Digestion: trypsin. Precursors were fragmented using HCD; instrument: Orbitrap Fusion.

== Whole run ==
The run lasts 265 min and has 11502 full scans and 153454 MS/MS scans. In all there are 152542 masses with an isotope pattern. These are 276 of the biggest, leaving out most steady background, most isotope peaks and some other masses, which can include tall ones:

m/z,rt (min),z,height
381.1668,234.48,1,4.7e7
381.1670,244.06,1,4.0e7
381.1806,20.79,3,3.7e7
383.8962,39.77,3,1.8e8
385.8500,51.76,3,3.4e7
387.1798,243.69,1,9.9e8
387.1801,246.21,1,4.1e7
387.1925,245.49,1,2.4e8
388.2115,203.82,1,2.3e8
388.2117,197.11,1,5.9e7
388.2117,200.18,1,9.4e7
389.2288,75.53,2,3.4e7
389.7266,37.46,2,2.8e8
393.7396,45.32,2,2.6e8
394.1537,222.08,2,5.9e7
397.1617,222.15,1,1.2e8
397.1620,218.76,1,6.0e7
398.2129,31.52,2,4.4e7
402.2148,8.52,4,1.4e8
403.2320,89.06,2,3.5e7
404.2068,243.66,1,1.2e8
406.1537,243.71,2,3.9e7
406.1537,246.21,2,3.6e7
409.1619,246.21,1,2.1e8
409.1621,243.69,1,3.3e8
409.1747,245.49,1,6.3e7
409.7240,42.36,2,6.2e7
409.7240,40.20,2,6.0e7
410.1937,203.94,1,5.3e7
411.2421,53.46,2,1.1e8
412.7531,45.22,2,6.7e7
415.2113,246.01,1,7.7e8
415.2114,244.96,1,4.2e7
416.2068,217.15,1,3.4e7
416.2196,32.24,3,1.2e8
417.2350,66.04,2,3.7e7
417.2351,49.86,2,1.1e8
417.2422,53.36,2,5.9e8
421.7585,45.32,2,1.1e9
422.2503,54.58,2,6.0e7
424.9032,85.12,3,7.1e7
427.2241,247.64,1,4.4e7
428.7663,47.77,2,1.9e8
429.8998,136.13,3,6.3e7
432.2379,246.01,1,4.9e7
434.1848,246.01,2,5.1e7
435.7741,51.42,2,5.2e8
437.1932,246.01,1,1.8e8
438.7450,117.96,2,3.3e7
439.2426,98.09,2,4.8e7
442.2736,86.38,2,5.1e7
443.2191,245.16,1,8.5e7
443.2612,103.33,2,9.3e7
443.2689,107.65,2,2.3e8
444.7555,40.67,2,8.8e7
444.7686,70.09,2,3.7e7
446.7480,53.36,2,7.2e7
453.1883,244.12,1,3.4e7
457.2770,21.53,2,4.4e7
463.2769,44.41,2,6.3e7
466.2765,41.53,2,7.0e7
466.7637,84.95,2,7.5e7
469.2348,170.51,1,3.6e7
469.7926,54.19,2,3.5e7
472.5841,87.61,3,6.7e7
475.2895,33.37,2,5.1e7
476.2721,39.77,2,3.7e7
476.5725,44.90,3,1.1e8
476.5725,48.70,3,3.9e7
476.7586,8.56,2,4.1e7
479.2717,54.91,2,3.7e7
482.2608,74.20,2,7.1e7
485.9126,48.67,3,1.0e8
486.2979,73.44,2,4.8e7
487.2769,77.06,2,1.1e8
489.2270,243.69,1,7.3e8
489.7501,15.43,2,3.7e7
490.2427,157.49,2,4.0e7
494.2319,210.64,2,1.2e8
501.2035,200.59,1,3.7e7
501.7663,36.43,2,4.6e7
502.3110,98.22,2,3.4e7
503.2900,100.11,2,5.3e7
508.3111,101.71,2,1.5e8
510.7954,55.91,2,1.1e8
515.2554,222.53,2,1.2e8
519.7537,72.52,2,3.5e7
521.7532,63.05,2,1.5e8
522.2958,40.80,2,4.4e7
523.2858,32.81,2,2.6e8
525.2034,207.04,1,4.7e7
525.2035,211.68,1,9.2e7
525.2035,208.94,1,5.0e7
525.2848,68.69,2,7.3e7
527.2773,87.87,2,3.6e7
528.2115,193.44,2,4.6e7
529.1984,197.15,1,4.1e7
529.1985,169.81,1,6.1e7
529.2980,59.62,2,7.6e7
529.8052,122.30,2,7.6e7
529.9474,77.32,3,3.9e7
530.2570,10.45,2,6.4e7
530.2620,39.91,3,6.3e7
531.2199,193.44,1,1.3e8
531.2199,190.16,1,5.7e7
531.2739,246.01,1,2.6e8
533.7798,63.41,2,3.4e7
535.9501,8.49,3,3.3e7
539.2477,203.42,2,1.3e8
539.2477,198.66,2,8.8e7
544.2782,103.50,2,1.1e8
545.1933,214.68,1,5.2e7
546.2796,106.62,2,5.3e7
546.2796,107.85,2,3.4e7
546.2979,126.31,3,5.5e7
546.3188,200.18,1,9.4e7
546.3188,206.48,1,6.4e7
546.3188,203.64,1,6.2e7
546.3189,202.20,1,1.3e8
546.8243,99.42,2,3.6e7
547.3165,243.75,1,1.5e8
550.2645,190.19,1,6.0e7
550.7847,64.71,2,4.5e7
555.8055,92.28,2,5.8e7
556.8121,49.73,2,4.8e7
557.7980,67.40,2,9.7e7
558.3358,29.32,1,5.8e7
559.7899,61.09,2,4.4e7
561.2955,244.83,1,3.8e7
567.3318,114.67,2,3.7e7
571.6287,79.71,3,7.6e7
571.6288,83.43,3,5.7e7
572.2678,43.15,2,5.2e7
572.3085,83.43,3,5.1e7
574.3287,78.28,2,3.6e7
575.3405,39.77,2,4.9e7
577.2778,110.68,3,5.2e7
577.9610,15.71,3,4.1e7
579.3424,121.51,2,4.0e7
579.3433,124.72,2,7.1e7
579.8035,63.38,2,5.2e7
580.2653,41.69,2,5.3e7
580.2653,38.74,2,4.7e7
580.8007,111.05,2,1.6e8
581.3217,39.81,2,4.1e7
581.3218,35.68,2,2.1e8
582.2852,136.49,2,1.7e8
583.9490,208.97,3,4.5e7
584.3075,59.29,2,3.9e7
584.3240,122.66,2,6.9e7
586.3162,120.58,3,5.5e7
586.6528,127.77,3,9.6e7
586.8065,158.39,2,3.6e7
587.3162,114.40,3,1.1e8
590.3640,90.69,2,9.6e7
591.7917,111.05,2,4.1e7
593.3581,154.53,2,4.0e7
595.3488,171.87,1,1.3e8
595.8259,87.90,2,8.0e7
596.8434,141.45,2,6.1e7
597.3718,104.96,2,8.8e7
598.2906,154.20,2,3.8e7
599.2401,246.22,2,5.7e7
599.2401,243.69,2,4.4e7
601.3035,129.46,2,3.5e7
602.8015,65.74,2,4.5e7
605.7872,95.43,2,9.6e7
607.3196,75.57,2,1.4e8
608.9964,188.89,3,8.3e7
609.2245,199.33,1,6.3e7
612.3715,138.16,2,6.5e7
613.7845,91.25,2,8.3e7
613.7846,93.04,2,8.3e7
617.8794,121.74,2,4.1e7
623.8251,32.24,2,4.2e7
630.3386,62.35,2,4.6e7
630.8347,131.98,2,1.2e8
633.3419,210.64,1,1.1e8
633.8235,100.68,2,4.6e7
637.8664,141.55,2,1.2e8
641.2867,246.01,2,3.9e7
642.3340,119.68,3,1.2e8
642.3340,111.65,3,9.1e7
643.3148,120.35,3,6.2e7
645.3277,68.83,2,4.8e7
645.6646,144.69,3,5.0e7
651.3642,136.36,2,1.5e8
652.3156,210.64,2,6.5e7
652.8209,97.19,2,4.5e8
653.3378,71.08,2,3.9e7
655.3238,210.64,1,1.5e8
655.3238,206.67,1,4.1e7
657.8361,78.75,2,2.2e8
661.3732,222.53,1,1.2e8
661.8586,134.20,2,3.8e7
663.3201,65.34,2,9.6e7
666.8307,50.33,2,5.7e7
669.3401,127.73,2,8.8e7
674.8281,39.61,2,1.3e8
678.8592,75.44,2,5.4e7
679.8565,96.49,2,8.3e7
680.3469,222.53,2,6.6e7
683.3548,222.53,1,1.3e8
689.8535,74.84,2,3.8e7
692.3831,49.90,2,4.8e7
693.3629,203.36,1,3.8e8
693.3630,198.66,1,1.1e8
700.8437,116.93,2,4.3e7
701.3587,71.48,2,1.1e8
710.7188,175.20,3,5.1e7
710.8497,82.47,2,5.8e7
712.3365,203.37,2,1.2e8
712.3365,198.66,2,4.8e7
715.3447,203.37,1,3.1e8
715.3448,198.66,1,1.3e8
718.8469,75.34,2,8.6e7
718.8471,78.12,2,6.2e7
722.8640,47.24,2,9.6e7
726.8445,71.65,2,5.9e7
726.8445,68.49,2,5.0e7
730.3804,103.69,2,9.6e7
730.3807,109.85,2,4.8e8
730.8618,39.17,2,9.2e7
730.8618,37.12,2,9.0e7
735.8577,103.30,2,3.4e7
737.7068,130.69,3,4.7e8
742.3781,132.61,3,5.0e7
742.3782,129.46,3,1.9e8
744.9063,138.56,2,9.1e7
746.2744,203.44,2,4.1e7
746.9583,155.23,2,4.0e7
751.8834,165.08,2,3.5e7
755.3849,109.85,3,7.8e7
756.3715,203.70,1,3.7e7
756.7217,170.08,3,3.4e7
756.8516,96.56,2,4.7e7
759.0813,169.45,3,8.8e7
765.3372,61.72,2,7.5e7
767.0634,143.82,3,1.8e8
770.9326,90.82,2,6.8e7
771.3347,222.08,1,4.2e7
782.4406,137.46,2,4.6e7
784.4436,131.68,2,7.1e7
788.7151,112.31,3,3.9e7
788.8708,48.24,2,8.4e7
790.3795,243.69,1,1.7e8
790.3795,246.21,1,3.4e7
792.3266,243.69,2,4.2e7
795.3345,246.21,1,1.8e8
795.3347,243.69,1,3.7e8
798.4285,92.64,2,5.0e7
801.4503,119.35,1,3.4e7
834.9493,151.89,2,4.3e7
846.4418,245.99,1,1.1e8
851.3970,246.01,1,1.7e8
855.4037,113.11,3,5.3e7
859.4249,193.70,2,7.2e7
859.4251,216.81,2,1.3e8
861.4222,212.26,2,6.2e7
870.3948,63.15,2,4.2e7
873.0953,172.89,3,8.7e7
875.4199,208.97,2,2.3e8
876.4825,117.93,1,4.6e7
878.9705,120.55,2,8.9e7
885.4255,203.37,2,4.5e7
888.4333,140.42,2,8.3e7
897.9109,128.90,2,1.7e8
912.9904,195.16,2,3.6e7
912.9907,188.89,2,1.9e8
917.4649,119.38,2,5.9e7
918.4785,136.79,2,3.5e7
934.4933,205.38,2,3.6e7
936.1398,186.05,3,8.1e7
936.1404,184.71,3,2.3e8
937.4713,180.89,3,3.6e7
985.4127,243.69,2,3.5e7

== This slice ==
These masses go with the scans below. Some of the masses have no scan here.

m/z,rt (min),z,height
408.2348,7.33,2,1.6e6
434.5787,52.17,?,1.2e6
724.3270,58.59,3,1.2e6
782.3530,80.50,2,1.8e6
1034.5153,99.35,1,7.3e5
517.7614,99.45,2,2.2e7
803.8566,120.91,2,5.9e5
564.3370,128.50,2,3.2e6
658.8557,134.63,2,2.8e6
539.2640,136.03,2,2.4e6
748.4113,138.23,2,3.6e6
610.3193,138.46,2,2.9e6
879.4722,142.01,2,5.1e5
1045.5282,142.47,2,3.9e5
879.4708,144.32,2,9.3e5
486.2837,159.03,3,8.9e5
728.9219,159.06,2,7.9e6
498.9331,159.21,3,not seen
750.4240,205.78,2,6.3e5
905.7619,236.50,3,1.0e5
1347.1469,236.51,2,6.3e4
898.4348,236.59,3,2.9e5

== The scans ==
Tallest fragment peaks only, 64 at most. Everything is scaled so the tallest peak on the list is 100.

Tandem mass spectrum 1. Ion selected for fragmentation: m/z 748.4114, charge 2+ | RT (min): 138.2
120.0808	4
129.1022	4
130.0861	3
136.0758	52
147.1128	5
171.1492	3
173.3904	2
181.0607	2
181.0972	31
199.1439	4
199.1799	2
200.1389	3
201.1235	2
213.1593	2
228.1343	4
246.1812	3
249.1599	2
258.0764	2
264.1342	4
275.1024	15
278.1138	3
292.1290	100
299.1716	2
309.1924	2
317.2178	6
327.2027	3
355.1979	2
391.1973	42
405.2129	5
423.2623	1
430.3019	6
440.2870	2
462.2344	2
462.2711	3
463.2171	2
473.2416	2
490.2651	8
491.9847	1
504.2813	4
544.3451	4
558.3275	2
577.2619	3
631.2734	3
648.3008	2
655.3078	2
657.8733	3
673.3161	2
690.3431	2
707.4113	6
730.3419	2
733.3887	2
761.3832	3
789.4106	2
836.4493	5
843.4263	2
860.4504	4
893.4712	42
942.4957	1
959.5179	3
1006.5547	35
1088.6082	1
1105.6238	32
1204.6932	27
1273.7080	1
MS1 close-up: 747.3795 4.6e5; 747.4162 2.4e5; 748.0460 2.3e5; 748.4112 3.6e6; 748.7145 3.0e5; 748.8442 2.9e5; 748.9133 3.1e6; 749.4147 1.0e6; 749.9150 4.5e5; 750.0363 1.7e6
Interpretation: YQVVLGEYNLAVK
Estimated probability: 99%
Peak identities: 129.1022 y1-H2O | 130.0861 y1-NH3 | 136.0758 immonium Y | 147.1128 y1 | 171.1492 int(VV-CO) | 199.1439 int(VV) | 200.1389 int(QV-CO) | 213.1593 int(VL) | 228.1343 int(QV) | 246.1812 y2 | 264.1342 a2 | 275.1024 b2-NH3 | 278.1138 int(YN) | 292.1290 b2 | 299.1716 int(NLA) | 317.2178 y3 | 327.2027 int(QVV) | 391.1973 b3 | 430.3019 y4 | 440.2870 int(QVVL) | 462.2344 int(YNLA) | 462.2711 a4 | 463.2171 int(LGEY) | 473.2416 b4-NH3 | 490.2651 b4 | 544.3451 y5 | 657.8733 y12-H2O++ | 707.4113 y6 | 789.4106 b7 | 836.4493 y7 | 893.4712 y8 | 1006.5547 y9 | 1105.6238 y10 | 1204.6932 y11

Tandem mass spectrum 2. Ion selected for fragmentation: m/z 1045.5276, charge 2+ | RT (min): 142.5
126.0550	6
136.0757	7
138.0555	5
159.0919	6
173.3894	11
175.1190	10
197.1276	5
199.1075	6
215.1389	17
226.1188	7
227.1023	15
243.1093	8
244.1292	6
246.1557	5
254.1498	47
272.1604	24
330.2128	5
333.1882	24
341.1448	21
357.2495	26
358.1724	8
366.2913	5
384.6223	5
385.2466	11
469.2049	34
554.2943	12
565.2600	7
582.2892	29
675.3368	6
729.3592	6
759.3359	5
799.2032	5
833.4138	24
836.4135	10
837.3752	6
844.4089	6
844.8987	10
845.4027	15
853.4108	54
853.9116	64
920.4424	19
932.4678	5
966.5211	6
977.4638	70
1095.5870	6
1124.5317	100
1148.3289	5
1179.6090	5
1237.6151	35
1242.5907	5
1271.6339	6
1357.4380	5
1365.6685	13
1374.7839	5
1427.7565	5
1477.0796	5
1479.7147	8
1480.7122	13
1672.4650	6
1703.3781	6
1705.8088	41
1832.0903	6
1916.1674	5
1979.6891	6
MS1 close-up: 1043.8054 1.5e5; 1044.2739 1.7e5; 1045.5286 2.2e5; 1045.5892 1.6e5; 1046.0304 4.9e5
Interpretation: LTGLPENQIFGSGTNLDSAR
Estimated probability: 99%
Peak identities: 175.1190 y1 | 197.1276 b2-H2O | 199.1075 int(PE-CO) | 215.1389 b2 | 227.1023 int(PE) | 243.1093 int(NQ) | 246.1557 y2 | 254.1498 b3-H2O | 272.1604 b3 | 333.1882 y3 | 341.1448 int(PEN) | 357.2495 a4 | 385.2466 b4 | 469.2049 int(PENQ) | 582.2892 int(PENQI) | 675.3368 y6 | 729.3592 int(PENQIF) | 833.4138 y8 | 836.4135 b8-NH3 | 844.4089 y16-H2O++ | 844.8987 y16-NH3++ | 845.4027 y16-NH3++ isotope | 853.4108 y16++ | 853.9116 y16++ isotope | 920.4424 y9 | 966.5211 b9 | 977.4638 y10 | 1095.5870 b10-H2O | 1124.5317 y11 | 1237.6151 y12 | 1365.6685 y13 | 1479.7147 y14 | 1480.7122 y14 isotope | 1705.8088 y16

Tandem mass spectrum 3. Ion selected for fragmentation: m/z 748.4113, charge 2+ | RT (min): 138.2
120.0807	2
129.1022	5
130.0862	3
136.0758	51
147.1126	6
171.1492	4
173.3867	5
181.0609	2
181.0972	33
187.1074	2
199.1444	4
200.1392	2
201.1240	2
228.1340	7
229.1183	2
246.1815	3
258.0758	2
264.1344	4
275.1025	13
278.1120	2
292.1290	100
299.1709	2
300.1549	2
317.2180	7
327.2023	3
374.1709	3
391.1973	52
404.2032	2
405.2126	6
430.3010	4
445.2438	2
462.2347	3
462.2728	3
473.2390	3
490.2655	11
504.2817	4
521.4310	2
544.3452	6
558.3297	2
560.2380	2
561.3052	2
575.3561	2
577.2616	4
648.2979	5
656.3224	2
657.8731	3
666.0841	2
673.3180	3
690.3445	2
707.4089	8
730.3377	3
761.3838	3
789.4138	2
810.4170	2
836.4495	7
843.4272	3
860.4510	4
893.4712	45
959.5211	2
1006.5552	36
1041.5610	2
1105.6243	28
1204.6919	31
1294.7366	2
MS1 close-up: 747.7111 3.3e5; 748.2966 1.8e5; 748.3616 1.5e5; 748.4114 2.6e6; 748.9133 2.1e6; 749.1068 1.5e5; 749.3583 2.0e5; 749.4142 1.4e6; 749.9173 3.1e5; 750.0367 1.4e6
Same precursor as scan 1 and at about the same time. The peaks in common include that scan's y4, y5, y6, y7, y8, y9, y10 and y11.
Interpretation: YQVVLGEYNLAVK
Estimated probability: 99%
Peak identities: 129.1022 y1-H2O | 130.0862 y1-NH3 | 136.0758 immonium Y | 147.1126 y1 | 171.1492 int(VV-CO) | 199.1444 int(VV) | 200.1392 int(QV-CO) | 228.1340 int(QV) | 246.1815 y2 | 264.1344 a2 | 275.1025 b2-NH3 | 278.1120 int(YN) | 292.1290 b2 | 299.1709 int(NLA) | 300.1549 int(LGE) | 317.2180 y3 | 327.2023 int(QVV) | 374.1709 b3-NH3 | 391.1973 b3 | 430.3010 y4 | 462.2347 int(YNLA) | 462.2728 a4 | 473.2390 b4-NH3 | 490.2655 b4 | 544.3452 y5 | 657.8731 y12-H2O++ | 707.4089 y6 | 789.4138 b7 | 836.4495 y7 | 893.4712 y8 | 1006.5552 y9 | 1105.6243 y10 | 1204.6919 y11

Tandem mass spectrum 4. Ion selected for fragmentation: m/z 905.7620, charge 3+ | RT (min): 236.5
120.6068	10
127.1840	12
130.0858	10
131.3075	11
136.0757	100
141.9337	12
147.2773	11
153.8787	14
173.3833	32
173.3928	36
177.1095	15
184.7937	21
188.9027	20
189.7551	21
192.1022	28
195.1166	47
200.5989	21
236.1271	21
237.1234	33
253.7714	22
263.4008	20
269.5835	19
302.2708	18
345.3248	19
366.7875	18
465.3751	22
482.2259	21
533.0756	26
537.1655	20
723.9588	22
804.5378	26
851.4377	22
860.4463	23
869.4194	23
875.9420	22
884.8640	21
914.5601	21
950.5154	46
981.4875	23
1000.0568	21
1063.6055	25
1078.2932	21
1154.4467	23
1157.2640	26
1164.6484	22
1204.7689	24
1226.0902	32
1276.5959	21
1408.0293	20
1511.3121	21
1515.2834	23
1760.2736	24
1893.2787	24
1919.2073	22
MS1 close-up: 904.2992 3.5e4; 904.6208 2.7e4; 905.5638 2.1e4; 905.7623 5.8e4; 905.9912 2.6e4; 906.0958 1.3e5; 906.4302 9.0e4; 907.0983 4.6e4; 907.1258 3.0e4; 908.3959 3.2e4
Interpretation: YTNDELLEAFGEM(ox)TLVELSEFVK plus a sodium ion in place of a proton (+21.982 Da), site not determined
Estimated probability: 40%
Next best: anything else [60%]
Peak identities: 130.0858 y1-NH3 | 136.0757 immonium Y | 237.1234 a2 | 851.4377 y7 | 869.4194 y15++ | 950.5154 y8 | 981.4875 y17-H2O++ | 1063.6055 y9 | 1164.6484 y10 | 1226.0902 y21++ | 1276.5959 y22++

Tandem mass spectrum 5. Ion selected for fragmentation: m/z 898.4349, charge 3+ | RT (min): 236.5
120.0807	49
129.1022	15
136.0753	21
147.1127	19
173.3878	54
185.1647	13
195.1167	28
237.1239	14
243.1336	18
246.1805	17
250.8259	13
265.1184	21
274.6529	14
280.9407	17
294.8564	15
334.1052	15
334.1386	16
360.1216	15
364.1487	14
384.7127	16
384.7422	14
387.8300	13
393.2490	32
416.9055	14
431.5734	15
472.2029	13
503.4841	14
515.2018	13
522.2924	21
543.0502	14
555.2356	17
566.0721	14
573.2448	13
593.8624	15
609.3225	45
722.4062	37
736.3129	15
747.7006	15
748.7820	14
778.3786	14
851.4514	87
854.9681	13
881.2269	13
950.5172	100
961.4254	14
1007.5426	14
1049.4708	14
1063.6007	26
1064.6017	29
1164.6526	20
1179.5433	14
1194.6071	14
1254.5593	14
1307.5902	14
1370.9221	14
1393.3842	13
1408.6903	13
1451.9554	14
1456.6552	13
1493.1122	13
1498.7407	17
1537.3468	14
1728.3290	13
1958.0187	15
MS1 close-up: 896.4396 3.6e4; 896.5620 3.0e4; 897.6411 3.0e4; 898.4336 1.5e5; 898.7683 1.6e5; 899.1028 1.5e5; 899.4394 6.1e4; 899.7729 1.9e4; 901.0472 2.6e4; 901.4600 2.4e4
Interpretation: YTNDELLEAFGEM(ox)TLVELSEFVK
Estimated probability: 99%
Peak identities: 120.0807 immonium F | 129.1022 y1-H2O | 136.0753 immonium Y | 147.1127 y1 | 237.1239 a2 | 243.1336 int(EL) | 246.1805 y2 | 265.1184 b2 | 334.1052 int(GEM(ox)) | 334.1386 int(FGE) | 364.1487 int(SEF) | 393.2490 y3 | 472.2029 int(NDEL) | 522.2924 y4 | 609.3225 y5 | 722.4062 y6 | 736.3129 b6 | 851.4514 y7 | 950.5172 y8 | 1049.4708 b9 | 1063.6007 y9 | 1064.6017 y9 isotope | 1164.6526 y10

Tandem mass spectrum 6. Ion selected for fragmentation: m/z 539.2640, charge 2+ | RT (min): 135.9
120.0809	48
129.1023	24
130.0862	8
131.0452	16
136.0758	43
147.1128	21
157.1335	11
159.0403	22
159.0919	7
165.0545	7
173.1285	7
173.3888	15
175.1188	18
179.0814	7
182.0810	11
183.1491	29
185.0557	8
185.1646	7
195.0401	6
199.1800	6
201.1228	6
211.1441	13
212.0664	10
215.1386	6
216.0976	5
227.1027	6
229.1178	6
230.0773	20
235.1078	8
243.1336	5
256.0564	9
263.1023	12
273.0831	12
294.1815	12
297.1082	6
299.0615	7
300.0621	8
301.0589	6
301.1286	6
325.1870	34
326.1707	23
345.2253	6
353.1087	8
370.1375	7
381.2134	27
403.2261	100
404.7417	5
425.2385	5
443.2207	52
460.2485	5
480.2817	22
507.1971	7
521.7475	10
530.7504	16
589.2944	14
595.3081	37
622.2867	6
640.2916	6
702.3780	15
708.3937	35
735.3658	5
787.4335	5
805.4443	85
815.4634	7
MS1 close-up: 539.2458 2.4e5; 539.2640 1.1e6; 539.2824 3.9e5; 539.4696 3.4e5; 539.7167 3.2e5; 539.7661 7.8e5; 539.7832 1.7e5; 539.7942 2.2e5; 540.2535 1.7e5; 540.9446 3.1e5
Interpretation: (carb)-DNPLDVSFK
Estimated probability: 85%
Next best: anything else [15%]
Peak identities: 120.0809 immonium F | 129.1023 y1-H2O | 130.0862 y1-NH3 | 131.0452 a1 | 147.1128 y1 | 159.0403 b1 | 183.1491 int(PL-CO) | 201.1228 int(LD-CO) | 211.1441 int(PL) | 229.1178 int(LD) | 235.1078 int(SF) | 256.0564 b2-NH3 | 273.0831 b2 | 294.1815 y2 | 325.1870 int(NPL) | 326.1707 int(PLD) | 353.1087 b3-NH3 | 370.1375 b3 | 381.2134 y3 | 403.2261 y7++ | 425.2385 int(PLDV) | 460.2485 y8++ | 480.2817 y4 | 530.7504 prec-NH3++ | 595.3081 y5 | 708.3937 y6 | 787.4335 y7-H2O | 805.4443 y7

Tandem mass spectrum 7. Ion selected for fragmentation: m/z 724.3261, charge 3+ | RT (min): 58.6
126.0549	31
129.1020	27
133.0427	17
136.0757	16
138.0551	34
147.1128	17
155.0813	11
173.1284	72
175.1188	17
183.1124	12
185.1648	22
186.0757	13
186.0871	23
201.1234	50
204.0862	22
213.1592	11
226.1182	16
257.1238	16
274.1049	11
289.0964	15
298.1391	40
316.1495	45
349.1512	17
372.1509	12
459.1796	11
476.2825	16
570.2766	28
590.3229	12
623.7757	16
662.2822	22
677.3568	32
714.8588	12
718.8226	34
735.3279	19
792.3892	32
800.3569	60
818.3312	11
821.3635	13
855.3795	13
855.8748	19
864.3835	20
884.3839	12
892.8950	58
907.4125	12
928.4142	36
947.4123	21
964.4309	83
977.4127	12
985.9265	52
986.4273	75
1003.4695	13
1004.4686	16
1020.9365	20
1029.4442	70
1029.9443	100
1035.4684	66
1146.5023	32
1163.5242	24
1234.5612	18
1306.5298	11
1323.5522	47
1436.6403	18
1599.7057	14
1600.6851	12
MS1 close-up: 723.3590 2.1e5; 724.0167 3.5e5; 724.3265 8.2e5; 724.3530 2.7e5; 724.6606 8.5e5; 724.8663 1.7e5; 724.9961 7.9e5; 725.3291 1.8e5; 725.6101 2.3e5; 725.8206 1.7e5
Interpretation: LSDAGQYLC(cam)QAGDDSNSNKK
Estimated probability: 99%
Peak identities: 129.1020 y1-H2O | 133.0427 immonium C(cam) | 136.0757 immonium Y | 147.1128 y1 | 173.1284 a2 | 183.1124 b2-H2O | 186.0871 int(GQ) | 201.1234 b2 | 257.1238 int(AGQ) | 274.1049 int(SDA) | 289.0964 int(C(cam)Q) | 298.1391 b3-H2O | 316.1495 b3 | 349.1512 int(GQY) | 372.1509 int(DAGQ) | 476.2825 y4 | 590.3229 y5 | 662.2822 y12++ | 677.3568 y6 | 718.8226 y13++ | 735.3279 b7 | 792.3892 y7 | 800.3569 y14++ | 855.3795 y15-H2O++ | 855.8748 y15-NH3++ | 864.3835 y15++ | 884.3839 y16-NH3++ | 892.8950 y16++ | 907.4125 y8 | 928.4142 y17++ | 947.4123 y9-NH3 | 964.4309 y9 | 977.4127 y18-NH3++ | 985.9265 y18++ | 986.4273 y18++ isotope | 1020.9365 y19-NH3++ | 1029.4442 y19++ | 1029.9443 y19++ isotope | 1035.4684 y10 | 1146.5023 y11-NH3 | 1163.5242 y11 | 1306.5298 y12-NH3 | 1323.5522 y12 | 1436.6403 y13 | 1599.7057 y14

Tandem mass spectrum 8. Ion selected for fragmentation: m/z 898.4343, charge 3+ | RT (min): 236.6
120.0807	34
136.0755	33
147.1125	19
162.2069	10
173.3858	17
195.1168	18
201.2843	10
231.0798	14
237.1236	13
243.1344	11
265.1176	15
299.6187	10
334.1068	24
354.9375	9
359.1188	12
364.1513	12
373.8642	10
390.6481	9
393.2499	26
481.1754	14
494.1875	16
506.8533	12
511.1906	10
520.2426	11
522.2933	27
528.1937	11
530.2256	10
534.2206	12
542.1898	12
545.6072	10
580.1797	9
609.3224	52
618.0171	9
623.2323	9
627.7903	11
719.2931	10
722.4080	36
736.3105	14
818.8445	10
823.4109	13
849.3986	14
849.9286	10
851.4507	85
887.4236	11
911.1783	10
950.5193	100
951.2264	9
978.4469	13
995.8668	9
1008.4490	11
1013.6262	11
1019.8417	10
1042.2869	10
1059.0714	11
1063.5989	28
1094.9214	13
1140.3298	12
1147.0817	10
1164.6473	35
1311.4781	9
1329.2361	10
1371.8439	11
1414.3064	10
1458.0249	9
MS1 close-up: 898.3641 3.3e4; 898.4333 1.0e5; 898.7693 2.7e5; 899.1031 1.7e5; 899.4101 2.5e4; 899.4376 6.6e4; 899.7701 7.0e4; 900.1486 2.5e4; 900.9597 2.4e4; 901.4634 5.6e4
Same precursor as scan 5 and at about the same time. Recurring here: scan 5's y3, y4, y5, y6, y7, y8, y9 and y10.
Interpretation: YTNDELLEAFGEM(ox)TLVELSEFVK
Estimated probability: 99%
Peak identities: 120.0807 immonium F | 136.0755 immonium Y | 147.1125 y1 | 237.1236 a2 | 243.1344 int(EL) | 265.1176 b2 | 334.1068 int(GEM(ox)) | 359.1188 int(NDE) | 364.1513 int(SEF) | 393.2499 y3 | 481.1754 int(FGEM(ox)) | 494.1875 b4 | 522.2933 y4 | 609.3224 y5 | 623.2323 b5 | 719.2931 b6-NH3 | 722.4080 y6 | 736.3105 b6 | 849.3986 b7 | 849.9286 y15-NH3++ | 851.4507 y7 | 950.5193 y8 | 978.4469 b8 | 1063.5989 y9 | 1164.6473 y10

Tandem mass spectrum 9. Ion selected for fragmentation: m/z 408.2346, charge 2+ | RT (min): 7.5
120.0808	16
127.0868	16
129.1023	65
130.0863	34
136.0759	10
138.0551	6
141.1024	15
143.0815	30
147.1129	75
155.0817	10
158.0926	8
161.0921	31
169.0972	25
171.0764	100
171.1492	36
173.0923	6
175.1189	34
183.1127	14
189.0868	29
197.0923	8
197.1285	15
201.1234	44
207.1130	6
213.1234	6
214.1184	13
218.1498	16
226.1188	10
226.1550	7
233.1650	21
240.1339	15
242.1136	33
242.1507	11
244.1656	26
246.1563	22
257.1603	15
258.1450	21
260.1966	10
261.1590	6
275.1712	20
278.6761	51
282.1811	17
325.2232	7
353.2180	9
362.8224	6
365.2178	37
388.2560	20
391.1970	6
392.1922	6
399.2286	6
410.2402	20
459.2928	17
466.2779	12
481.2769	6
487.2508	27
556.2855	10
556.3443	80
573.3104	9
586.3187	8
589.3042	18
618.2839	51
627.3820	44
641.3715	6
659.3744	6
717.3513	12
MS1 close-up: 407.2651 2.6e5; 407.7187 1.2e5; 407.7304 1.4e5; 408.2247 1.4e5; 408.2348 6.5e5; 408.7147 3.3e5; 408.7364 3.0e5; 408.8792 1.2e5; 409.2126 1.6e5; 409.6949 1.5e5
Interpretation: STAPALQK
Estimated probability: 95%
Peak identities: 129.1023 y1-H2O | 130.0863 y1-NH3 | 141.1024 int(AP-CO) | 147.1129 y1 | 155.0817 int(TA-H2O) | 161.0921 a2 | 169.0972 int(AP) | 171.0764 b2-H2O | 173.0923 int(TA) | 189.0868 b2 | 240.1339 int(APA) | 242.1136 b3-H2O | 242.1507 int(LQ) | 257.1603 y2-H2O | 258.1450 y2-NH3 | 275.1712 y2 | 278.6761 y5++ | 282.1811 int(PAL) | 353.2180 int(APAL) | 388.2560 y3 | 399.2286 prec-H2O++ | 410.2402 int(PALQ) | 459.2928 y4 | 556.3443 y5 | 627.3820 y6

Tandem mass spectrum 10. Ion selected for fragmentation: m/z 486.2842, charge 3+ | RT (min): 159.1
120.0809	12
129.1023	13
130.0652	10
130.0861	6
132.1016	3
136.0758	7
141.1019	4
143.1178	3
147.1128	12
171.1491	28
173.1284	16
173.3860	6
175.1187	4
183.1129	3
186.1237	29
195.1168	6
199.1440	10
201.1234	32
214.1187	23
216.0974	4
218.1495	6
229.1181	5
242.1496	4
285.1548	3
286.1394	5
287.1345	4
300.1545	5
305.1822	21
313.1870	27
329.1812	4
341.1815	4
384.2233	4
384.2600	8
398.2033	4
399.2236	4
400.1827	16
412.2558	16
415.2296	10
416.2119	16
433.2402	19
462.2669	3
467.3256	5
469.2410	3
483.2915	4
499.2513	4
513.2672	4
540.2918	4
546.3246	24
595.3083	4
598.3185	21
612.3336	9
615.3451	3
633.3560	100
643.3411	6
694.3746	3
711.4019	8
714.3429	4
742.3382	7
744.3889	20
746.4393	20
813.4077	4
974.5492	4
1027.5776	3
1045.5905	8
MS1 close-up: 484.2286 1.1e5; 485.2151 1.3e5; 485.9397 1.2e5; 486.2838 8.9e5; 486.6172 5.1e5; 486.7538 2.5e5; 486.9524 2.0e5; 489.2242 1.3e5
Interpretation: VVNVADLLSLQSAK
Estimated probability: 99%
Peak identities: 129.1023 y1-H2O | 130.0861 y1-NH3 | 147.1128 y1 | 171.1491 a2 | 186.1237 int(VN-CO) | 199.1440 b2 | 201.1234 y2-NH3 | 214.1187 int(VN) | 216.0974 int(QS) | 218.1495 y2 | 229.1181 int(DL) | 242.1496 int(LQ) | 285.1548 int(NVA) | 286.1394 int(VAD) | 287.1345 int(QSA) | 300.1545 int(ADL) | 305.1822 y3 | 313.1870 b3 | 329.1812 int(SLQ) | 384.2233 int(VNVA) | 384.2600 a4 | 399.2236 int(VADL) | 400.1827 int(NVAD) | 412.2558 b4 | 415.2296 y4-H2O | 416.2119 y4-NH3 | 433.2402 y4 | 483.2915 b5 | 546.3246 y5 | 598.3185 b6 | 615.3451 y6-H2O | 633.3560 y6 | 694.3746 b7-NH3 | 711.4019 b7 | 746.4393 y7 | 974.5492 y9 | 1027.5776 y10-H2O | 1045.5905 y10

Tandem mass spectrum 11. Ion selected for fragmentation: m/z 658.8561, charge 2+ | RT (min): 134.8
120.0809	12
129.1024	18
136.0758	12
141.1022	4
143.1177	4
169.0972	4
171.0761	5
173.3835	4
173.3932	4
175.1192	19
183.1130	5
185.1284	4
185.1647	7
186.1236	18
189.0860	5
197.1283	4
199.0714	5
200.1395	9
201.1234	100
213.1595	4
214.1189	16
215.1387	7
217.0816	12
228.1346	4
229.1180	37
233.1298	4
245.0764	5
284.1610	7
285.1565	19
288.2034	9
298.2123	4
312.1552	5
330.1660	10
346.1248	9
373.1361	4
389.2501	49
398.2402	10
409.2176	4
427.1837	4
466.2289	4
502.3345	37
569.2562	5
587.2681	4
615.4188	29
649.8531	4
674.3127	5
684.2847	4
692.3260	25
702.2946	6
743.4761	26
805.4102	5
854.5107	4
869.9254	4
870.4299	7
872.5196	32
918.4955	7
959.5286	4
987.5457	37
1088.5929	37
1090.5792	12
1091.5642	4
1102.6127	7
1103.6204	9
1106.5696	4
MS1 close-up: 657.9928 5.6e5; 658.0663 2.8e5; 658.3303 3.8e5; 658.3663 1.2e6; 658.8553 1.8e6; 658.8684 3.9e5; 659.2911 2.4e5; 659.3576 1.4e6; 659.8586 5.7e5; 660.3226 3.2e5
Interpretation: DLTDEQLITLR
Estimated probability: 99%
Peak identities: 175.1192 y1 | 189.0860 int(TD-CO) | 197.1283 int(LT-H2O) | 199.0714 int(TD-H2O) | 201.1234 a2 | 215.1387 int(LT) | 217.0816 int(TD) | 229.1180 b2 | 245.0764 int(DE) | 288.2034 y2 | 312.1552 b3-H2O | 330.1660 b3 | 346.1248 int(TDE) | 373.1361 int(DEQ) | 389.2501 y3 | 427.1837 b4-H2O | 502.3345 y4 | 615.4188 y5 | 649.8531 prec-H2O++ | 684.2847 b6-H2O | 702.2946 b6 | 743.4761 y6 | 854.5107 y7-H2O | 872.5196 y7 | 987.5457 y8 | 1088.5929 y9

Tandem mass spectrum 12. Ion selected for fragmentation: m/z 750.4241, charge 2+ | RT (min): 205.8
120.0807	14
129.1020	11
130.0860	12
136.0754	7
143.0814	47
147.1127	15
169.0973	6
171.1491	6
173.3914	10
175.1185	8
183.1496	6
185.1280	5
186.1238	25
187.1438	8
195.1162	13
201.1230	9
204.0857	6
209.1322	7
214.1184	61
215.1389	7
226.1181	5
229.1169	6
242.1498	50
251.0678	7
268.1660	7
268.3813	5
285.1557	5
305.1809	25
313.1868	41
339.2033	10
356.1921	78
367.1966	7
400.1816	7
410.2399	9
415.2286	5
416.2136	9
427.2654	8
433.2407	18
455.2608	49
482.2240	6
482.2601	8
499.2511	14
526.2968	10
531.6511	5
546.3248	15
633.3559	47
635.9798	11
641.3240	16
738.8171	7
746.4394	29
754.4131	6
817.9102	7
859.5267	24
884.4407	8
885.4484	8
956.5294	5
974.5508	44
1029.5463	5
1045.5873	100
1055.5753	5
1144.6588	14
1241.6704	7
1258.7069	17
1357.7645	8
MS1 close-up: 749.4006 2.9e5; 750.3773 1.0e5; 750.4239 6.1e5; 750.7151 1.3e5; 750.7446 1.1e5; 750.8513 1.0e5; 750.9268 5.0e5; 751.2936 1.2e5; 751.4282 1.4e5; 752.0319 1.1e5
Against scan 10, this peptide measures about 43.00 Da heavier. Shared peaks include that scan's y1, y3, y4, y5, y6, y7, y9 and y10. Shifted by that mass: that scan's b2 to 242.1498, b3 to 356.1921, b4 to 455.2608, b5 to 526.2968, b6 to 641.3240.
Interpretation: (carb)-VVNVADLLSLQSAK
Estimated probability: 90%
Peak identities: 129.1020 y1-H2O | 130.0860 y1-NH3 | 143.0814 b1 | 147.1127 y1 | 186.1238 int(VN-CO) | 201.1230 y2-NH3 | 214.1184 int(VN) | 229.1169 int(DL) | 242.1498 b2 | 285.1557 int(NVA) | 305.1809 y3 | 313.1868 int(VNV) | 356.1921 b3 | 400.1816 int(NVAD) | 415.2286 y4-H2O | 416.2136 y4-NH3 | 427.2654 a4 | 433.2407 y4 | 455.2608 b4 | 526.2968 b5 | 546.3248 y5 | 633.3559 y6 | 641.3240 b6 | 746.4394 y7 | 754.4131 b7 | 859.5267 y8 | 974.5508 y9 | 1045.5873 y10 | 1144.6588 y11 | 1241.6704 y12-NH3 | 1258.7069 y12 | 1357.7645 y13

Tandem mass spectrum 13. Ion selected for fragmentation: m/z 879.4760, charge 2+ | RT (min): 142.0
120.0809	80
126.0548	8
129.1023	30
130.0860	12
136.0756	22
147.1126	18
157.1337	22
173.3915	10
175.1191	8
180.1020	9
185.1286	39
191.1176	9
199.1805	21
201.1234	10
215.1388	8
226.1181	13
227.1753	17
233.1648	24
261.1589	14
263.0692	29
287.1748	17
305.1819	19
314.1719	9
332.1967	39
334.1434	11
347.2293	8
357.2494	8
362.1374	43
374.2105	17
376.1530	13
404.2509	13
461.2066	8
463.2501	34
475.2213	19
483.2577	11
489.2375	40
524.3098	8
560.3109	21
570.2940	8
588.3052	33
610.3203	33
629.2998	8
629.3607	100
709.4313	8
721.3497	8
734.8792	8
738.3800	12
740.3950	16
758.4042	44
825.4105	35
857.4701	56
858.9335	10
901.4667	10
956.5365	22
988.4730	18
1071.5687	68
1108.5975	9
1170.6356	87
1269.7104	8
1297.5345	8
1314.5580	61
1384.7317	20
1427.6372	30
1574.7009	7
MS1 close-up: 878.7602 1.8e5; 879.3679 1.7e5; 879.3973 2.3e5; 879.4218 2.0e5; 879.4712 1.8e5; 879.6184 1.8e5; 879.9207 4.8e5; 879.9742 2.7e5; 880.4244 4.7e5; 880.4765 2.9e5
Interpretation: LLM(ox)DVVDVVEPQGSLK
Estimated probability: 90%
Peak identities: 129.1023 y1-H2O | 130.0860 y1-NH3 | 147.1126 y1 | 199.1805 a2 | 201.1234 int(SL) | 226.1181 int(PQ) | 227.1753 b2 | 263.0692 int(M(ox)D) | 314.1719 int(DVV) | 347.2293 y3 | 362.1374 int(M(ox)DV) | 374.2105 b3 | 376.1530 int(LM(ox)D) | 404.2509 y4 | 461.2066 int(M(ox)DVV) | 475.2213 int(LM(ox)DV) | 483.2577 int(PQGSL) | 489.2375 b4 | 524.3098 b5-CH4SO | 560.3109 a5 | 570.2940 b5-H2O | 588.3052 b5 | 629.3607 y6 | 740.3950 y7-H2O | 758.4042 y7 | 857.4701 y8 | 901.4667 b8 | 956.5365 y9 | 1071.5687 y10 | 1170.6356 y11 | 1269.7104 y12 | 1384.7317 y13

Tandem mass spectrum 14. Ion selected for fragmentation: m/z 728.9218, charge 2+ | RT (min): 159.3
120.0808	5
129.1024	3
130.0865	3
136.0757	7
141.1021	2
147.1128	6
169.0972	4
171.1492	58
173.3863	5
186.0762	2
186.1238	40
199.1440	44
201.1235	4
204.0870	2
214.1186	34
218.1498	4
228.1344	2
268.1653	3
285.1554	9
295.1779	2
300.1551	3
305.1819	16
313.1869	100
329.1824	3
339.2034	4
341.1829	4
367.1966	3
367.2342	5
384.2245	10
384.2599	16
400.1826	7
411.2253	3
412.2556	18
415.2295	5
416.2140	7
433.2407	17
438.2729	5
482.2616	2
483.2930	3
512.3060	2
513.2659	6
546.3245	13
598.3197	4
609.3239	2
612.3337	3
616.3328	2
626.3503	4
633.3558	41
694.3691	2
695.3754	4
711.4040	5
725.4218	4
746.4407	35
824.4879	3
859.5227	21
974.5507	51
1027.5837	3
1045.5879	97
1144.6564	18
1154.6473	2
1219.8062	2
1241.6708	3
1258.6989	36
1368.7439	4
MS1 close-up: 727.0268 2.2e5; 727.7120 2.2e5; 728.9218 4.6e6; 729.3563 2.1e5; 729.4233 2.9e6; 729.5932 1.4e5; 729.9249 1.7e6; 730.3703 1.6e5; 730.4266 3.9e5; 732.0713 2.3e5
Same neutral mass as scan 10, at another charge and at about the same time. Recurring here: that scan's y2, y3, y4, y5, y6, y7, y9 and y10.
Interpretation: VVNVADLLSLQSAK
Estimated probability: 99%
Peak identities: 129.1024 y1-H2O | 130.0865 y1-NH3 | 147.1128 y1 | 171.1492 a2 | 186.1238 int(VN-CO) | 199.1440 b2 | 201.1235 y2-NH3 | 214.1186 int(VN) | 218.1498 y2 | 285.1554 int(NVA) | 295.1779 b3-H2O | 300.1551 int(ADL) | 305.1819 y3 | 313.1869 b3 | 329.1824 int(SLQ) | 384.2245 int(VNVA) | 384.2599 a4 | 400.1826 int(NVAD) | 412.2556 b4 | 415.2295 y4-H2O | 416.2140 y4-NH3 | 433.2407 y4 | 483.2930 b5 | 546.3245 y5 | 598.3197 b6 | 616.3328 y6-NH3 | 633.3558 y6 | 711.4040 b7 | 746.4407 y7 | 824.4879 b8 | 859.5227 y8 | 974.5507 y9 | 1027.5837 y10-H2O | 1045.5879 y10 | 1144.6564 y11 | 1241.6708 y12-NH3 | 1258.6989 y12

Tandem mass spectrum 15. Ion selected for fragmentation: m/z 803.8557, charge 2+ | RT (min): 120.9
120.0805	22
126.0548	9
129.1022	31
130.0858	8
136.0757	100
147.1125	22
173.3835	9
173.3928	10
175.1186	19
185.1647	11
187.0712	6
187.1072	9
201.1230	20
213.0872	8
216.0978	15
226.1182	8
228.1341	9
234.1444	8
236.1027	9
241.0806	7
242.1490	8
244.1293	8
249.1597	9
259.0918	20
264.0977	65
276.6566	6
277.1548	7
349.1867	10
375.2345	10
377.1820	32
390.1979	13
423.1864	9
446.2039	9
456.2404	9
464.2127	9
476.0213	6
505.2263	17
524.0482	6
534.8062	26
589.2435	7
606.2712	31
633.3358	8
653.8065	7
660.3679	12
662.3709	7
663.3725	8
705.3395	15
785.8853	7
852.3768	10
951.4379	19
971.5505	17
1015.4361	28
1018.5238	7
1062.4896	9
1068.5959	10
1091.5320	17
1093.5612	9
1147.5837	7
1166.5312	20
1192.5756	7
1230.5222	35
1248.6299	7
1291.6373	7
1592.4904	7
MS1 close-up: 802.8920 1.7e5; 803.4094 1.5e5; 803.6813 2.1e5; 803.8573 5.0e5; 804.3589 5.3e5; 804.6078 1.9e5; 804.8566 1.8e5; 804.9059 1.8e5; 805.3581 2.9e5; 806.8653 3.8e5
Interpretation: (carb)-GYLSQYM(ox)VTDNEK
Estimated probability: 85%
Next best: anything else [15%]
Peak identities: 129.1022 y1-H2O | 130.0858 y1-NH3 | 136.0757 immonium Y | 147.1125 y1 | 201.1230 int(LS) | 216.0978 int(SQ) | 236.1027 a2 | 249.1597 int(YL-CO) | 264.0977 b2 | 277.1548 int(YL) | 349.1867 a3 | 377.1820 b3 | 390.1979 y3 | 446.2039 b4-H2O | 464.2127 b4 | 505.2263 y4 | 589.2435 y5-NH3 | 606.2712 y5 | 705.3395 y6 | 852.3768 y7 | 951.4379 y8-CH4SO | 1015.4361 y8 | 1166.5312 y10-CH4SO | 1230.5222 y10

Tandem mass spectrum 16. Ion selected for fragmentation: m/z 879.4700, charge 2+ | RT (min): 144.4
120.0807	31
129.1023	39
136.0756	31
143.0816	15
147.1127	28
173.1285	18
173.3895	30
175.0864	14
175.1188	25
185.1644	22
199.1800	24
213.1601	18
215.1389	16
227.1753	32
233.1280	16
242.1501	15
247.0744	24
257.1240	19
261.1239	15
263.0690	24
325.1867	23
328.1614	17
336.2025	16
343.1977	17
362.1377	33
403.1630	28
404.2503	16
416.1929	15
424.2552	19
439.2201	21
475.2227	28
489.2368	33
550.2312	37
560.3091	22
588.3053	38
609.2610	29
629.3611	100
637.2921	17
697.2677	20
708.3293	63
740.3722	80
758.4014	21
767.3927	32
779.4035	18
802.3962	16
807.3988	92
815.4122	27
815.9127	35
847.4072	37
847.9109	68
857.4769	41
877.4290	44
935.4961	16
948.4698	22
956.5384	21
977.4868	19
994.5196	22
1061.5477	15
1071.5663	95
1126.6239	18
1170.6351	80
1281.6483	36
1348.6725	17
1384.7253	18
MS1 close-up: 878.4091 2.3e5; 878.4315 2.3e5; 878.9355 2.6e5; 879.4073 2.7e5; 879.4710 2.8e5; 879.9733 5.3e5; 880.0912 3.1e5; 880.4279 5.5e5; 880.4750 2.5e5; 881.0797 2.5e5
The same precursor as scan 13, but 2 min later. Shared peaks include scan 13's y4, y6, y7, y8, y9, y10, y11 and y13.
Interpretation: LLM(ox)DVVDVVEPQGSLK
Estimated probability: 99%
Peak identities: 129.1023 y1-H2O | 147.1127 y1 | 199.1800 a2 | 227.1753 b2 | 362.1377 int(M(ox)DV) | 404.2503 y4 | 475.2227 int(LM(ox)DV) | 489.2368 b4 | 560.3091 a5 | 588.3053 b5 | 629.3611 y6 | 758.4014 y7 | 802.3962 b7 | 857.4769 y8 | 956.5384 y9 | 1071.5663 y10 | 1170.6351 y11 | 1384.7253 y13

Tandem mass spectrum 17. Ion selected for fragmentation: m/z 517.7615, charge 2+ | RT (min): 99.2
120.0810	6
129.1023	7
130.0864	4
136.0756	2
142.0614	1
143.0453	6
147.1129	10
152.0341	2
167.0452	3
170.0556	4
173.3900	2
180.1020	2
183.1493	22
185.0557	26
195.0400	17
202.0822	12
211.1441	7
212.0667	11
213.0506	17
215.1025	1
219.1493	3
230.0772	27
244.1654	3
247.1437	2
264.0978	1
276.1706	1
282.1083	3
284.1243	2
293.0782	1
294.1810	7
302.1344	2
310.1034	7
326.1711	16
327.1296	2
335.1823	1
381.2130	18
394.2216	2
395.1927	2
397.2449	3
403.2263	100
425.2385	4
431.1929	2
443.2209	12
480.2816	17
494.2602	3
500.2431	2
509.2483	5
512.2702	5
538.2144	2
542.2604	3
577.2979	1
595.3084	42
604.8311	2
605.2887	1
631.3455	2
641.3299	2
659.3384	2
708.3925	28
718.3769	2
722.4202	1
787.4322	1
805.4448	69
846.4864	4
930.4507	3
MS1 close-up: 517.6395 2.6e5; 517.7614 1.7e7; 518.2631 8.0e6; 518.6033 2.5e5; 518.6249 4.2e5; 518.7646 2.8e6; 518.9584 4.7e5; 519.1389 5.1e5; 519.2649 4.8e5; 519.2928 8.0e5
Compared with scan 6, this peptide measures about 43.01 Da lighter. Shared peaks include that scan's y1, y2, y3, y4, y5, y6, y7 and y7++. Shifted by that mass: that scan's b2 to 230.0772, b3 to 327.1296.
Interpretation: DNPLDVSFK
Estimated probability: 99%
Peak identities: 120.0810 immonium F | 129.1023 y1-H2O | 130.0864 y1-NH3 | 147.1129 y1 | 183.1493 int(PL-CO) | 202.0822 a2 | 211.1441 int(PL) | 212.0667 b2-H2O | 213.0506 b2-NH3 | 215.1025 int(DV) | 230.0772 b2 | 276.1706 y2-H2O | 284.1243 int(DVS-H2O) | 294.1810 y2 | 302.1344 int(DVS) | 310.1034 b3-NH3 | 326.1711 int(PLD) | 327.1296 b3 | 381.2130 y3 | 394.2216 y7-H2O++ | 403.2263 y7++ | 425.2385 int(PLDV) | 480.2816 y4 | 509.2483 prec-NH3++ | 512.2702 int(PLDVS) | 538.2144 b5-NH3 | 577.2979 y5-H2O | 595.3084 y5 | 659.3384 int(PLDVSF) | 708.3925 y6 | 787.4322 y7-H2O | 805.4448 y7

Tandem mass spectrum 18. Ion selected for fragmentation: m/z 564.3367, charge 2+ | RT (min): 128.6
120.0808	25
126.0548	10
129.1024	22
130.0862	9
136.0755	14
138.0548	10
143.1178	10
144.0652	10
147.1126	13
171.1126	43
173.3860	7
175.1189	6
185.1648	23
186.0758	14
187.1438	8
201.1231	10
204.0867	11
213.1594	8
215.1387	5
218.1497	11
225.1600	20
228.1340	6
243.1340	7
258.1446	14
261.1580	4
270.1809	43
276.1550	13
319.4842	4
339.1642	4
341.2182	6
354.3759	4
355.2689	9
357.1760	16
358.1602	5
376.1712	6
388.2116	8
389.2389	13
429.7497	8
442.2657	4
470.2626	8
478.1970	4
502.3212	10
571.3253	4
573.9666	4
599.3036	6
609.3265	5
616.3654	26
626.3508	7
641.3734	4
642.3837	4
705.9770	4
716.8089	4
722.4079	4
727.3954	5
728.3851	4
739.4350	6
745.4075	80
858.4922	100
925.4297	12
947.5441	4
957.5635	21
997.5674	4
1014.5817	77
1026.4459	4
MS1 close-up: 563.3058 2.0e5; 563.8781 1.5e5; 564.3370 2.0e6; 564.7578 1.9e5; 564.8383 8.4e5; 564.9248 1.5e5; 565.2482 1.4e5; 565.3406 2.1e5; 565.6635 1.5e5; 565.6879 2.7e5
Interpretation: IGVIENLLEK
Estimated probability: 99%
Peak identities: 129.1024 y1-H2O | 130.0862 y1-NH3 | 143.1178 a2 | 147.1126 y1 | 171.1126 b2 | 185.1648 int(VI-CO) | 213.1594 int(VI) | 215.1387 int(IE-CO) | 228.1340 int(NL) | 243.1340 int(IE) | 258.1446 y2-H2O | 270.1809 b3 | 276.1550 y2 | 339.1642 int(IEN-H2O) | 341.2182 int(NLL) | 357.1760 int(IEN) | 389.2389 y3 | 429.7497 y7++ | 470.2626 int(IENL) | 502.3212 y4 | 609.3265 b6-NH3 | 616.3654 y5 | 626.3508 b6 | 722.4079 b7-NH3 | 727.3954 y6-H2O | 728.3851 y6-NH3 | 739.4350 b7 | 745.4075 y6 | 858.4922 y7 | 957.5635 y8 | 1014.5817 y9

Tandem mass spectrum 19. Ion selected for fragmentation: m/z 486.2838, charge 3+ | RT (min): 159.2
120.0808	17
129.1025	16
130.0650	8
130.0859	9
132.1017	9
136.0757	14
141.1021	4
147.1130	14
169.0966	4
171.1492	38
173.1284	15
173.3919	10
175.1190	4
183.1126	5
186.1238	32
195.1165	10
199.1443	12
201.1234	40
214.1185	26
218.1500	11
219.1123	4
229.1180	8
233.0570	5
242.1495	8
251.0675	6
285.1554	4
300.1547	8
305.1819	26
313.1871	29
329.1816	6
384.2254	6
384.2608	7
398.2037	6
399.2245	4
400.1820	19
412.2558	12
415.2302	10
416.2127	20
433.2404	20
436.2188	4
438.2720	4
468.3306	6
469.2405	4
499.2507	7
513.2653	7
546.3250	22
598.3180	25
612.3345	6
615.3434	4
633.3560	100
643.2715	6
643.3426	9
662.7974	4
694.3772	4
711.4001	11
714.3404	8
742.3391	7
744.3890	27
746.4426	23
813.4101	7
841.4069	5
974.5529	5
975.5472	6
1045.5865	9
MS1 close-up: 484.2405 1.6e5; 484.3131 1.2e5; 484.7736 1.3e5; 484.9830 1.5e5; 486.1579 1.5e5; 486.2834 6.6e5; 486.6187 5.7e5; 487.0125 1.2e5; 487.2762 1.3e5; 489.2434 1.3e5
The same neutral mass as scan 14, in a different charge state and at about the same time. Recurring here: scan 14's y2, y3, y4, y5, y6, y7, y9 and y10.
Interpretation: VVNVADLLSLQSAK
Estimated probability: 99%
Peak identities: 129.1025 y1-H2O | 130.0859 y1-NH3 | 147.1130 y1 | 171.1492 a2 | 186.1238 int(VN-CO) | 199.1443 b2 | 201.1234 y2-NH3 | 214.1185 int(VN) | 218.1500 y2 | 229.1180 int(DL) | 242.1495 int(LQ) | 285.1554 int(NVA) | 300.1547 int(ADL) | 305.1819 y3 | 313.1871 b3 | 329.1816 int(SLQ) | 384.2254 int(VNVA) | 384.2608 a4 | 399.2245 int(VADL) | 400.1820 int(NVAD) | 412.2558 b4 | 415.2302 y4-H2O | 416.2127 y4-NH3 | 433.2404 y4 | 546.3250 y5 | 598.3180 b6 | 615.3434 y6-H2O | 633.3560 y6 | 694.3772 b7-NH3 | 711.4001 b7 | 746.4426 y7 | 974.5529 y9 | 1045.5865 y10

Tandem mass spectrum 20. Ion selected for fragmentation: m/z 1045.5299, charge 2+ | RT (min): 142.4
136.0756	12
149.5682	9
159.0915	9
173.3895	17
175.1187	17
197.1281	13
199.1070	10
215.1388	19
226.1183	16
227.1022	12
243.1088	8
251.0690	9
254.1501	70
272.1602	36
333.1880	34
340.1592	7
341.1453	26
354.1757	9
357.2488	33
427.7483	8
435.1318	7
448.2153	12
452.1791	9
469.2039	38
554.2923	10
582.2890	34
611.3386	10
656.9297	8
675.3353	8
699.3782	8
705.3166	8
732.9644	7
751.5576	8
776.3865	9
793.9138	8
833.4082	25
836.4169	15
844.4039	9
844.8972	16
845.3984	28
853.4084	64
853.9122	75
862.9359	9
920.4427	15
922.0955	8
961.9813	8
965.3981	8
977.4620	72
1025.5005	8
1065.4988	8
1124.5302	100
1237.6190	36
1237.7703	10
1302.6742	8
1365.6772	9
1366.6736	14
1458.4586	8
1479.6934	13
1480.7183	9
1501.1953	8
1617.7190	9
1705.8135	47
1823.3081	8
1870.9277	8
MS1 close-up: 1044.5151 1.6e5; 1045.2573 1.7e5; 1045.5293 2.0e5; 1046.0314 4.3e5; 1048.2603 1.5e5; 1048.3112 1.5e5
The same precursor as scan 2 and at about the same time. Shared peaks include scan 2's y8, y9, y10, y11, y12, y13, y16 and y16++.
Interpretation: LTGLPENQIFGSGTNLDSAR
Estimated probability: 99%
Peak identities: 175.1187 y1 | 197.1281 b2-H2O | 199.1070 int(PE-CO) | 215.1388 b2 | 227.1022 int(PE) | 243.1088 int(NQ) | 254.1501 b3-H2O | 272.1602 b3 | 333.1880 y3 | 341.1453 int(PEN) | 448.2153 y4 | 469.2039 int(PENQ) | 582.2890 int(PENQI) | 611.3386 b6 | 675.3353 y6 | 776.3865 y7 | 833.4082 y8 | 836.4169 b8-NH3 | 844.4039 y16-H2O++ | 844.8972 y16-NH3++ | 845.3984 y16-NH3++ isotope | 853.4084 y16++ | 853.9122 y16++ isotope | 920.4427 y9 | 977.4620 y10 | 1124.5302 y11 | 1237.6190 y12 | 1365.6772 y13 | 1366.6736 y13 isotope | 1705.8135 y16

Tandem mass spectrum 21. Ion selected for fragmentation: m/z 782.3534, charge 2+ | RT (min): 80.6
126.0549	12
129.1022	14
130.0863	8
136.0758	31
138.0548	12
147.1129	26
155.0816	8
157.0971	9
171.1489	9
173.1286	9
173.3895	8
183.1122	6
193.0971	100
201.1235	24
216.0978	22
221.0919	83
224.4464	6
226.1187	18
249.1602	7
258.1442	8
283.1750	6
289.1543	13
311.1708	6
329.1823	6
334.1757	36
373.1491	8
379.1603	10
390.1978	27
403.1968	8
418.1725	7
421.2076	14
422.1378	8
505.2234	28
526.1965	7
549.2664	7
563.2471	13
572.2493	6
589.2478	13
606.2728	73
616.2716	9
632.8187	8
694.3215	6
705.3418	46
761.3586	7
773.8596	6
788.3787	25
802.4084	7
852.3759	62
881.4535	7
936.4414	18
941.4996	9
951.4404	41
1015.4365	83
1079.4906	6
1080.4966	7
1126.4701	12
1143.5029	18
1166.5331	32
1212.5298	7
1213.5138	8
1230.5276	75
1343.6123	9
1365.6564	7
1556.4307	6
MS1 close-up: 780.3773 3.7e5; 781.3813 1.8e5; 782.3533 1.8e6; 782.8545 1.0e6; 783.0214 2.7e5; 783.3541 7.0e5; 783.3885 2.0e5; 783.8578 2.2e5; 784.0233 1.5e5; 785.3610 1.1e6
Compared with scan 15, the neutral mass is about 43.00 Da lighter. The peaks in common include scan 15's y1, y3, y4, y5, y6, y7, y8 and y10. Shifted by that mass: that scan's b2 to 221.0919, b3 to 334.1757, b4 to 421.2076.
Interpretation: GYLSQYM(ox)VTDNEK
Estimated probability: 99%
Peak identities: 129.1022 y1-H2O | 130.0863 y1-NH3 | 136.0758 immonium Y | 147.1129 y1 | 173.1286 int(LS-CO) | 183.1122 int(LS-H2O) | 193.0971 a2 | 201.1235 int(LS) | 216.0978 int(SQ) | 221.0919 b2 | 258.1442 y2-H2O | 311.1708 int(LSQ-H2O) | 329.1823 int(LSQ) | 334.1757 b3 | 379.1603 int(SQY) | 390.1978 y3 | 403.1968 b4-H2O | 421.2076 b4 | 505.2234 y4 | 526.1965 int(SQYM(ox)) | 549.2664 b5 | 563.2471 y9-H2O++ | 572.2493 y9++ | 589.2478 y5-NH3 | 606.2728 y5 | 694.3215 b6-H2O | 705.3418 y6 | 788.3787 y7-CH4SO | 852.3759 y7 | 951.4404 y8-CH4SO | 1015.4365 y8 | 1126.4701 y9-NH3 | 1143.5029 y9 | 1166.5331 y10-CH4SO | 1212.5298 y10-H2O | 1213.5138 y10-NH3 | 1230.5276 y10 | 1343.6123 y11

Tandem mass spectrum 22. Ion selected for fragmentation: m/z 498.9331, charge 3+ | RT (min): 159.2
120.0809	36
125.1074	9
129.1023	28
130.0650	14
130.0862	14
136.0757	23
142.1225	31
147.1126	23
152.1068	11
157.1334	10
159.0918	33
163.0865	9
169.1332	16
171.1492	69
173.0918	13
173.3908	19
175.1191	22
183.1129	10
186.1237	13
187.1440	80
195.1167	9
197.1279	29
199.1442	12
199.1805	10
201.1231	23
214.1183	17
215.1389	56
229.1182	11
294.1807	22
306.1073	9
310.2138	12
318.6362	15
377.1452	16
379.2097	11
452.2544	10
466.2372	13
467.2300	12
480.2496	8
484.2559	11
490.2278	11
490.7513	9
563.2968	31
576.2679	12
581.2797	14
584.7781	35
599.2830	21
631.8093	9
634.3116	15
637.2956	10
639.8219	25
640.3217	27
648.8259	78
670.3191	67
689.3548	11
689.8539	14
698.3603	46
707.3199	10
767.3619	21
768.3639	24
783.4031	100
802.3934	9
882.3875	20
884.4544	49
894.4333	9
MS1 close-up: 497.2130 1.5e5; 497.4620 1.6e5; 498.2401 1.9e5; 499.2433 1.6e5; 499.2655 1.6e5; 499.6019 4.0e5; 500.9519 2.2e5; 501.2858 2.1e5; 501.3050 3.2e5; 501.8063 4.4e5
Interpretation: none found

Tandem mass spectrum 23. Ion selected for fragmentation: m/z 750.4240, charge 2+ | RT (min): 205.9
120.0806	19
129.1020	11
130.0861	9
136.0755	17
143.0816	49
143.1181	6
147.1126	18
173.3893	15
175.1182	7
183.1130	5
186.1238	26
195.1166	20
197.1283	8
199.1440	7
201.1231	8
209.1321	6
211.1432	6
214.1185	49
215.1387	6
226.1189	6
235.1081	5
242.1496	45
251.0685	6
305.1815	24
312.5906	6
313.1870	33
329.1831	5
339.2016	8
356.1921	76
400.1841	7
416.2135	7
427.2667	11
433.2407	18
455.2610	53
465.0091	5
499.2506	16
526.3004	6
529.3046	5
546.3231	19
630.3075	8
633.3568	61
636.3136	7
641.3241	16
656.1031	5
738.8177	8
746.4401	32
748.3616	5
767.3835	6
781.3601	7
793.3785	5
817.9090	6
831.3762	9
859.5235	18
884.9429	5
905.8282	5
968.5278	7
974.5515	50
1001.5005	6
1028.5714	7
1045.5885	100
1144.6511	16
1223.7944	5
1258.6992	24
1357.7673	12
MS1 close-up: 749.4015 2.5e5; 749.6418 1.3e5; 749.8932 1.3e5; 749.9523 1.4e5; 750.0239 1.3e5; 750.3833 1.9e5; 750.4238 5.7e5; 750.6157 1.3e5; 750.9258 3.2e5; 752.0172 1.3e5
Same precursor as scan 12 and at about the same time. The peaks in common include that scan's y6, y7, y8, y9, y10, y11, y12 and y13.
Interpretation: (carb)-VVNVADLLSLQSAK
Estimated probability: 90%
Peak identities: 129.1020 y1-H2O | 130.0861 y1-NH3 | 143.0816 b1 | 147.1126 y1 | 186.1238 int(VN-CO) | 201.1231 y2-NH3 | 214.1185 int(VN) | 242.1496 b2 | 305.1815 y3 | 313.1870 int(VNV) | 329.1831 int(SLQ) | 356.1921 b3 | 400.1841 int(NVAD) | 416.2135 y4-NH3 | 427.2667 a4 | 433.2407 y4 | 455.2610 b4 | 526.3004 b5 | 546.3231 y5 | 633.3568 y6 | 641.3241 b6 | 746.4401 y7 | 859.5235 y8 | 974.5515 y9 | 1045.5885 y10 | 1144.6511 y11 | 1258.6992 y12 | 1357.7673 y13

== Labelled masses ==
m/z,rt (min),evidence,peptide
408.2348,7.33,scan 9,STAPALQK
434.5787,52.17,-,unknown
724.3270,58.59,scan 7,LSDAGQYLC(cam)QAGDDSNSNKK
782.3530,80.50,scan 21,GYLSQYM(ox)VTDNEK
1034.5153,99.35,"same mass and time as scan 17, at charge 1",DNPLDVSFK
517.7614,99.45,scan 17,DNPLDVSFK
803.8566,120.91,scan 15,(carb)-GYLSQYM(ox)VTDNEK
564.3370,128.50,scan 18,IGVIENLLEK
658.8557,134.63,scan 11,DLTDEQLITLR
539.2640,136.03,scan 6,(carb)-DNPLDVSFK
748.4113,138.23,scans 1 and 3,YQVVLGEYNLAVK
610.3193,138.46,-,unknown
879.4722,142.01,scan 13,LLM(ox)DVVDVVEPQGSLK
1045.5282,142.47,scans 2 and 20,LTGLPENQIFGSGTNLDSAR
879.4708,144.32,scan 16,LLM(ox)DVVDVVEPQGSLK
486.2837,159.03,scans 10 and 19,VVNVADLLSLQSAK
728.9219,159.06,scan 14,VVNVADLLSLQSAK
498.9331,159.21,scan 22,unknown
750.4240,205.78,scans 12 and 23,(carb)-VVNVADLLSLQSAK
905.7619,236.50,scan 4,"YTNDELLEAFGEM(ox)TLVELSEFVK and a sodium ion in place of a proton (+21.982 Da), position not fixed by the fragments (only a guess)"
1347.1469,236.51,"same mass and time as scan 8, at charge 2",YTNDELLEAFGEM(ox)TLVELSEFVK
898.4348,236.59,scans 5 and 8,YTNDELLEAFGEM(ox)TLVELSEFVK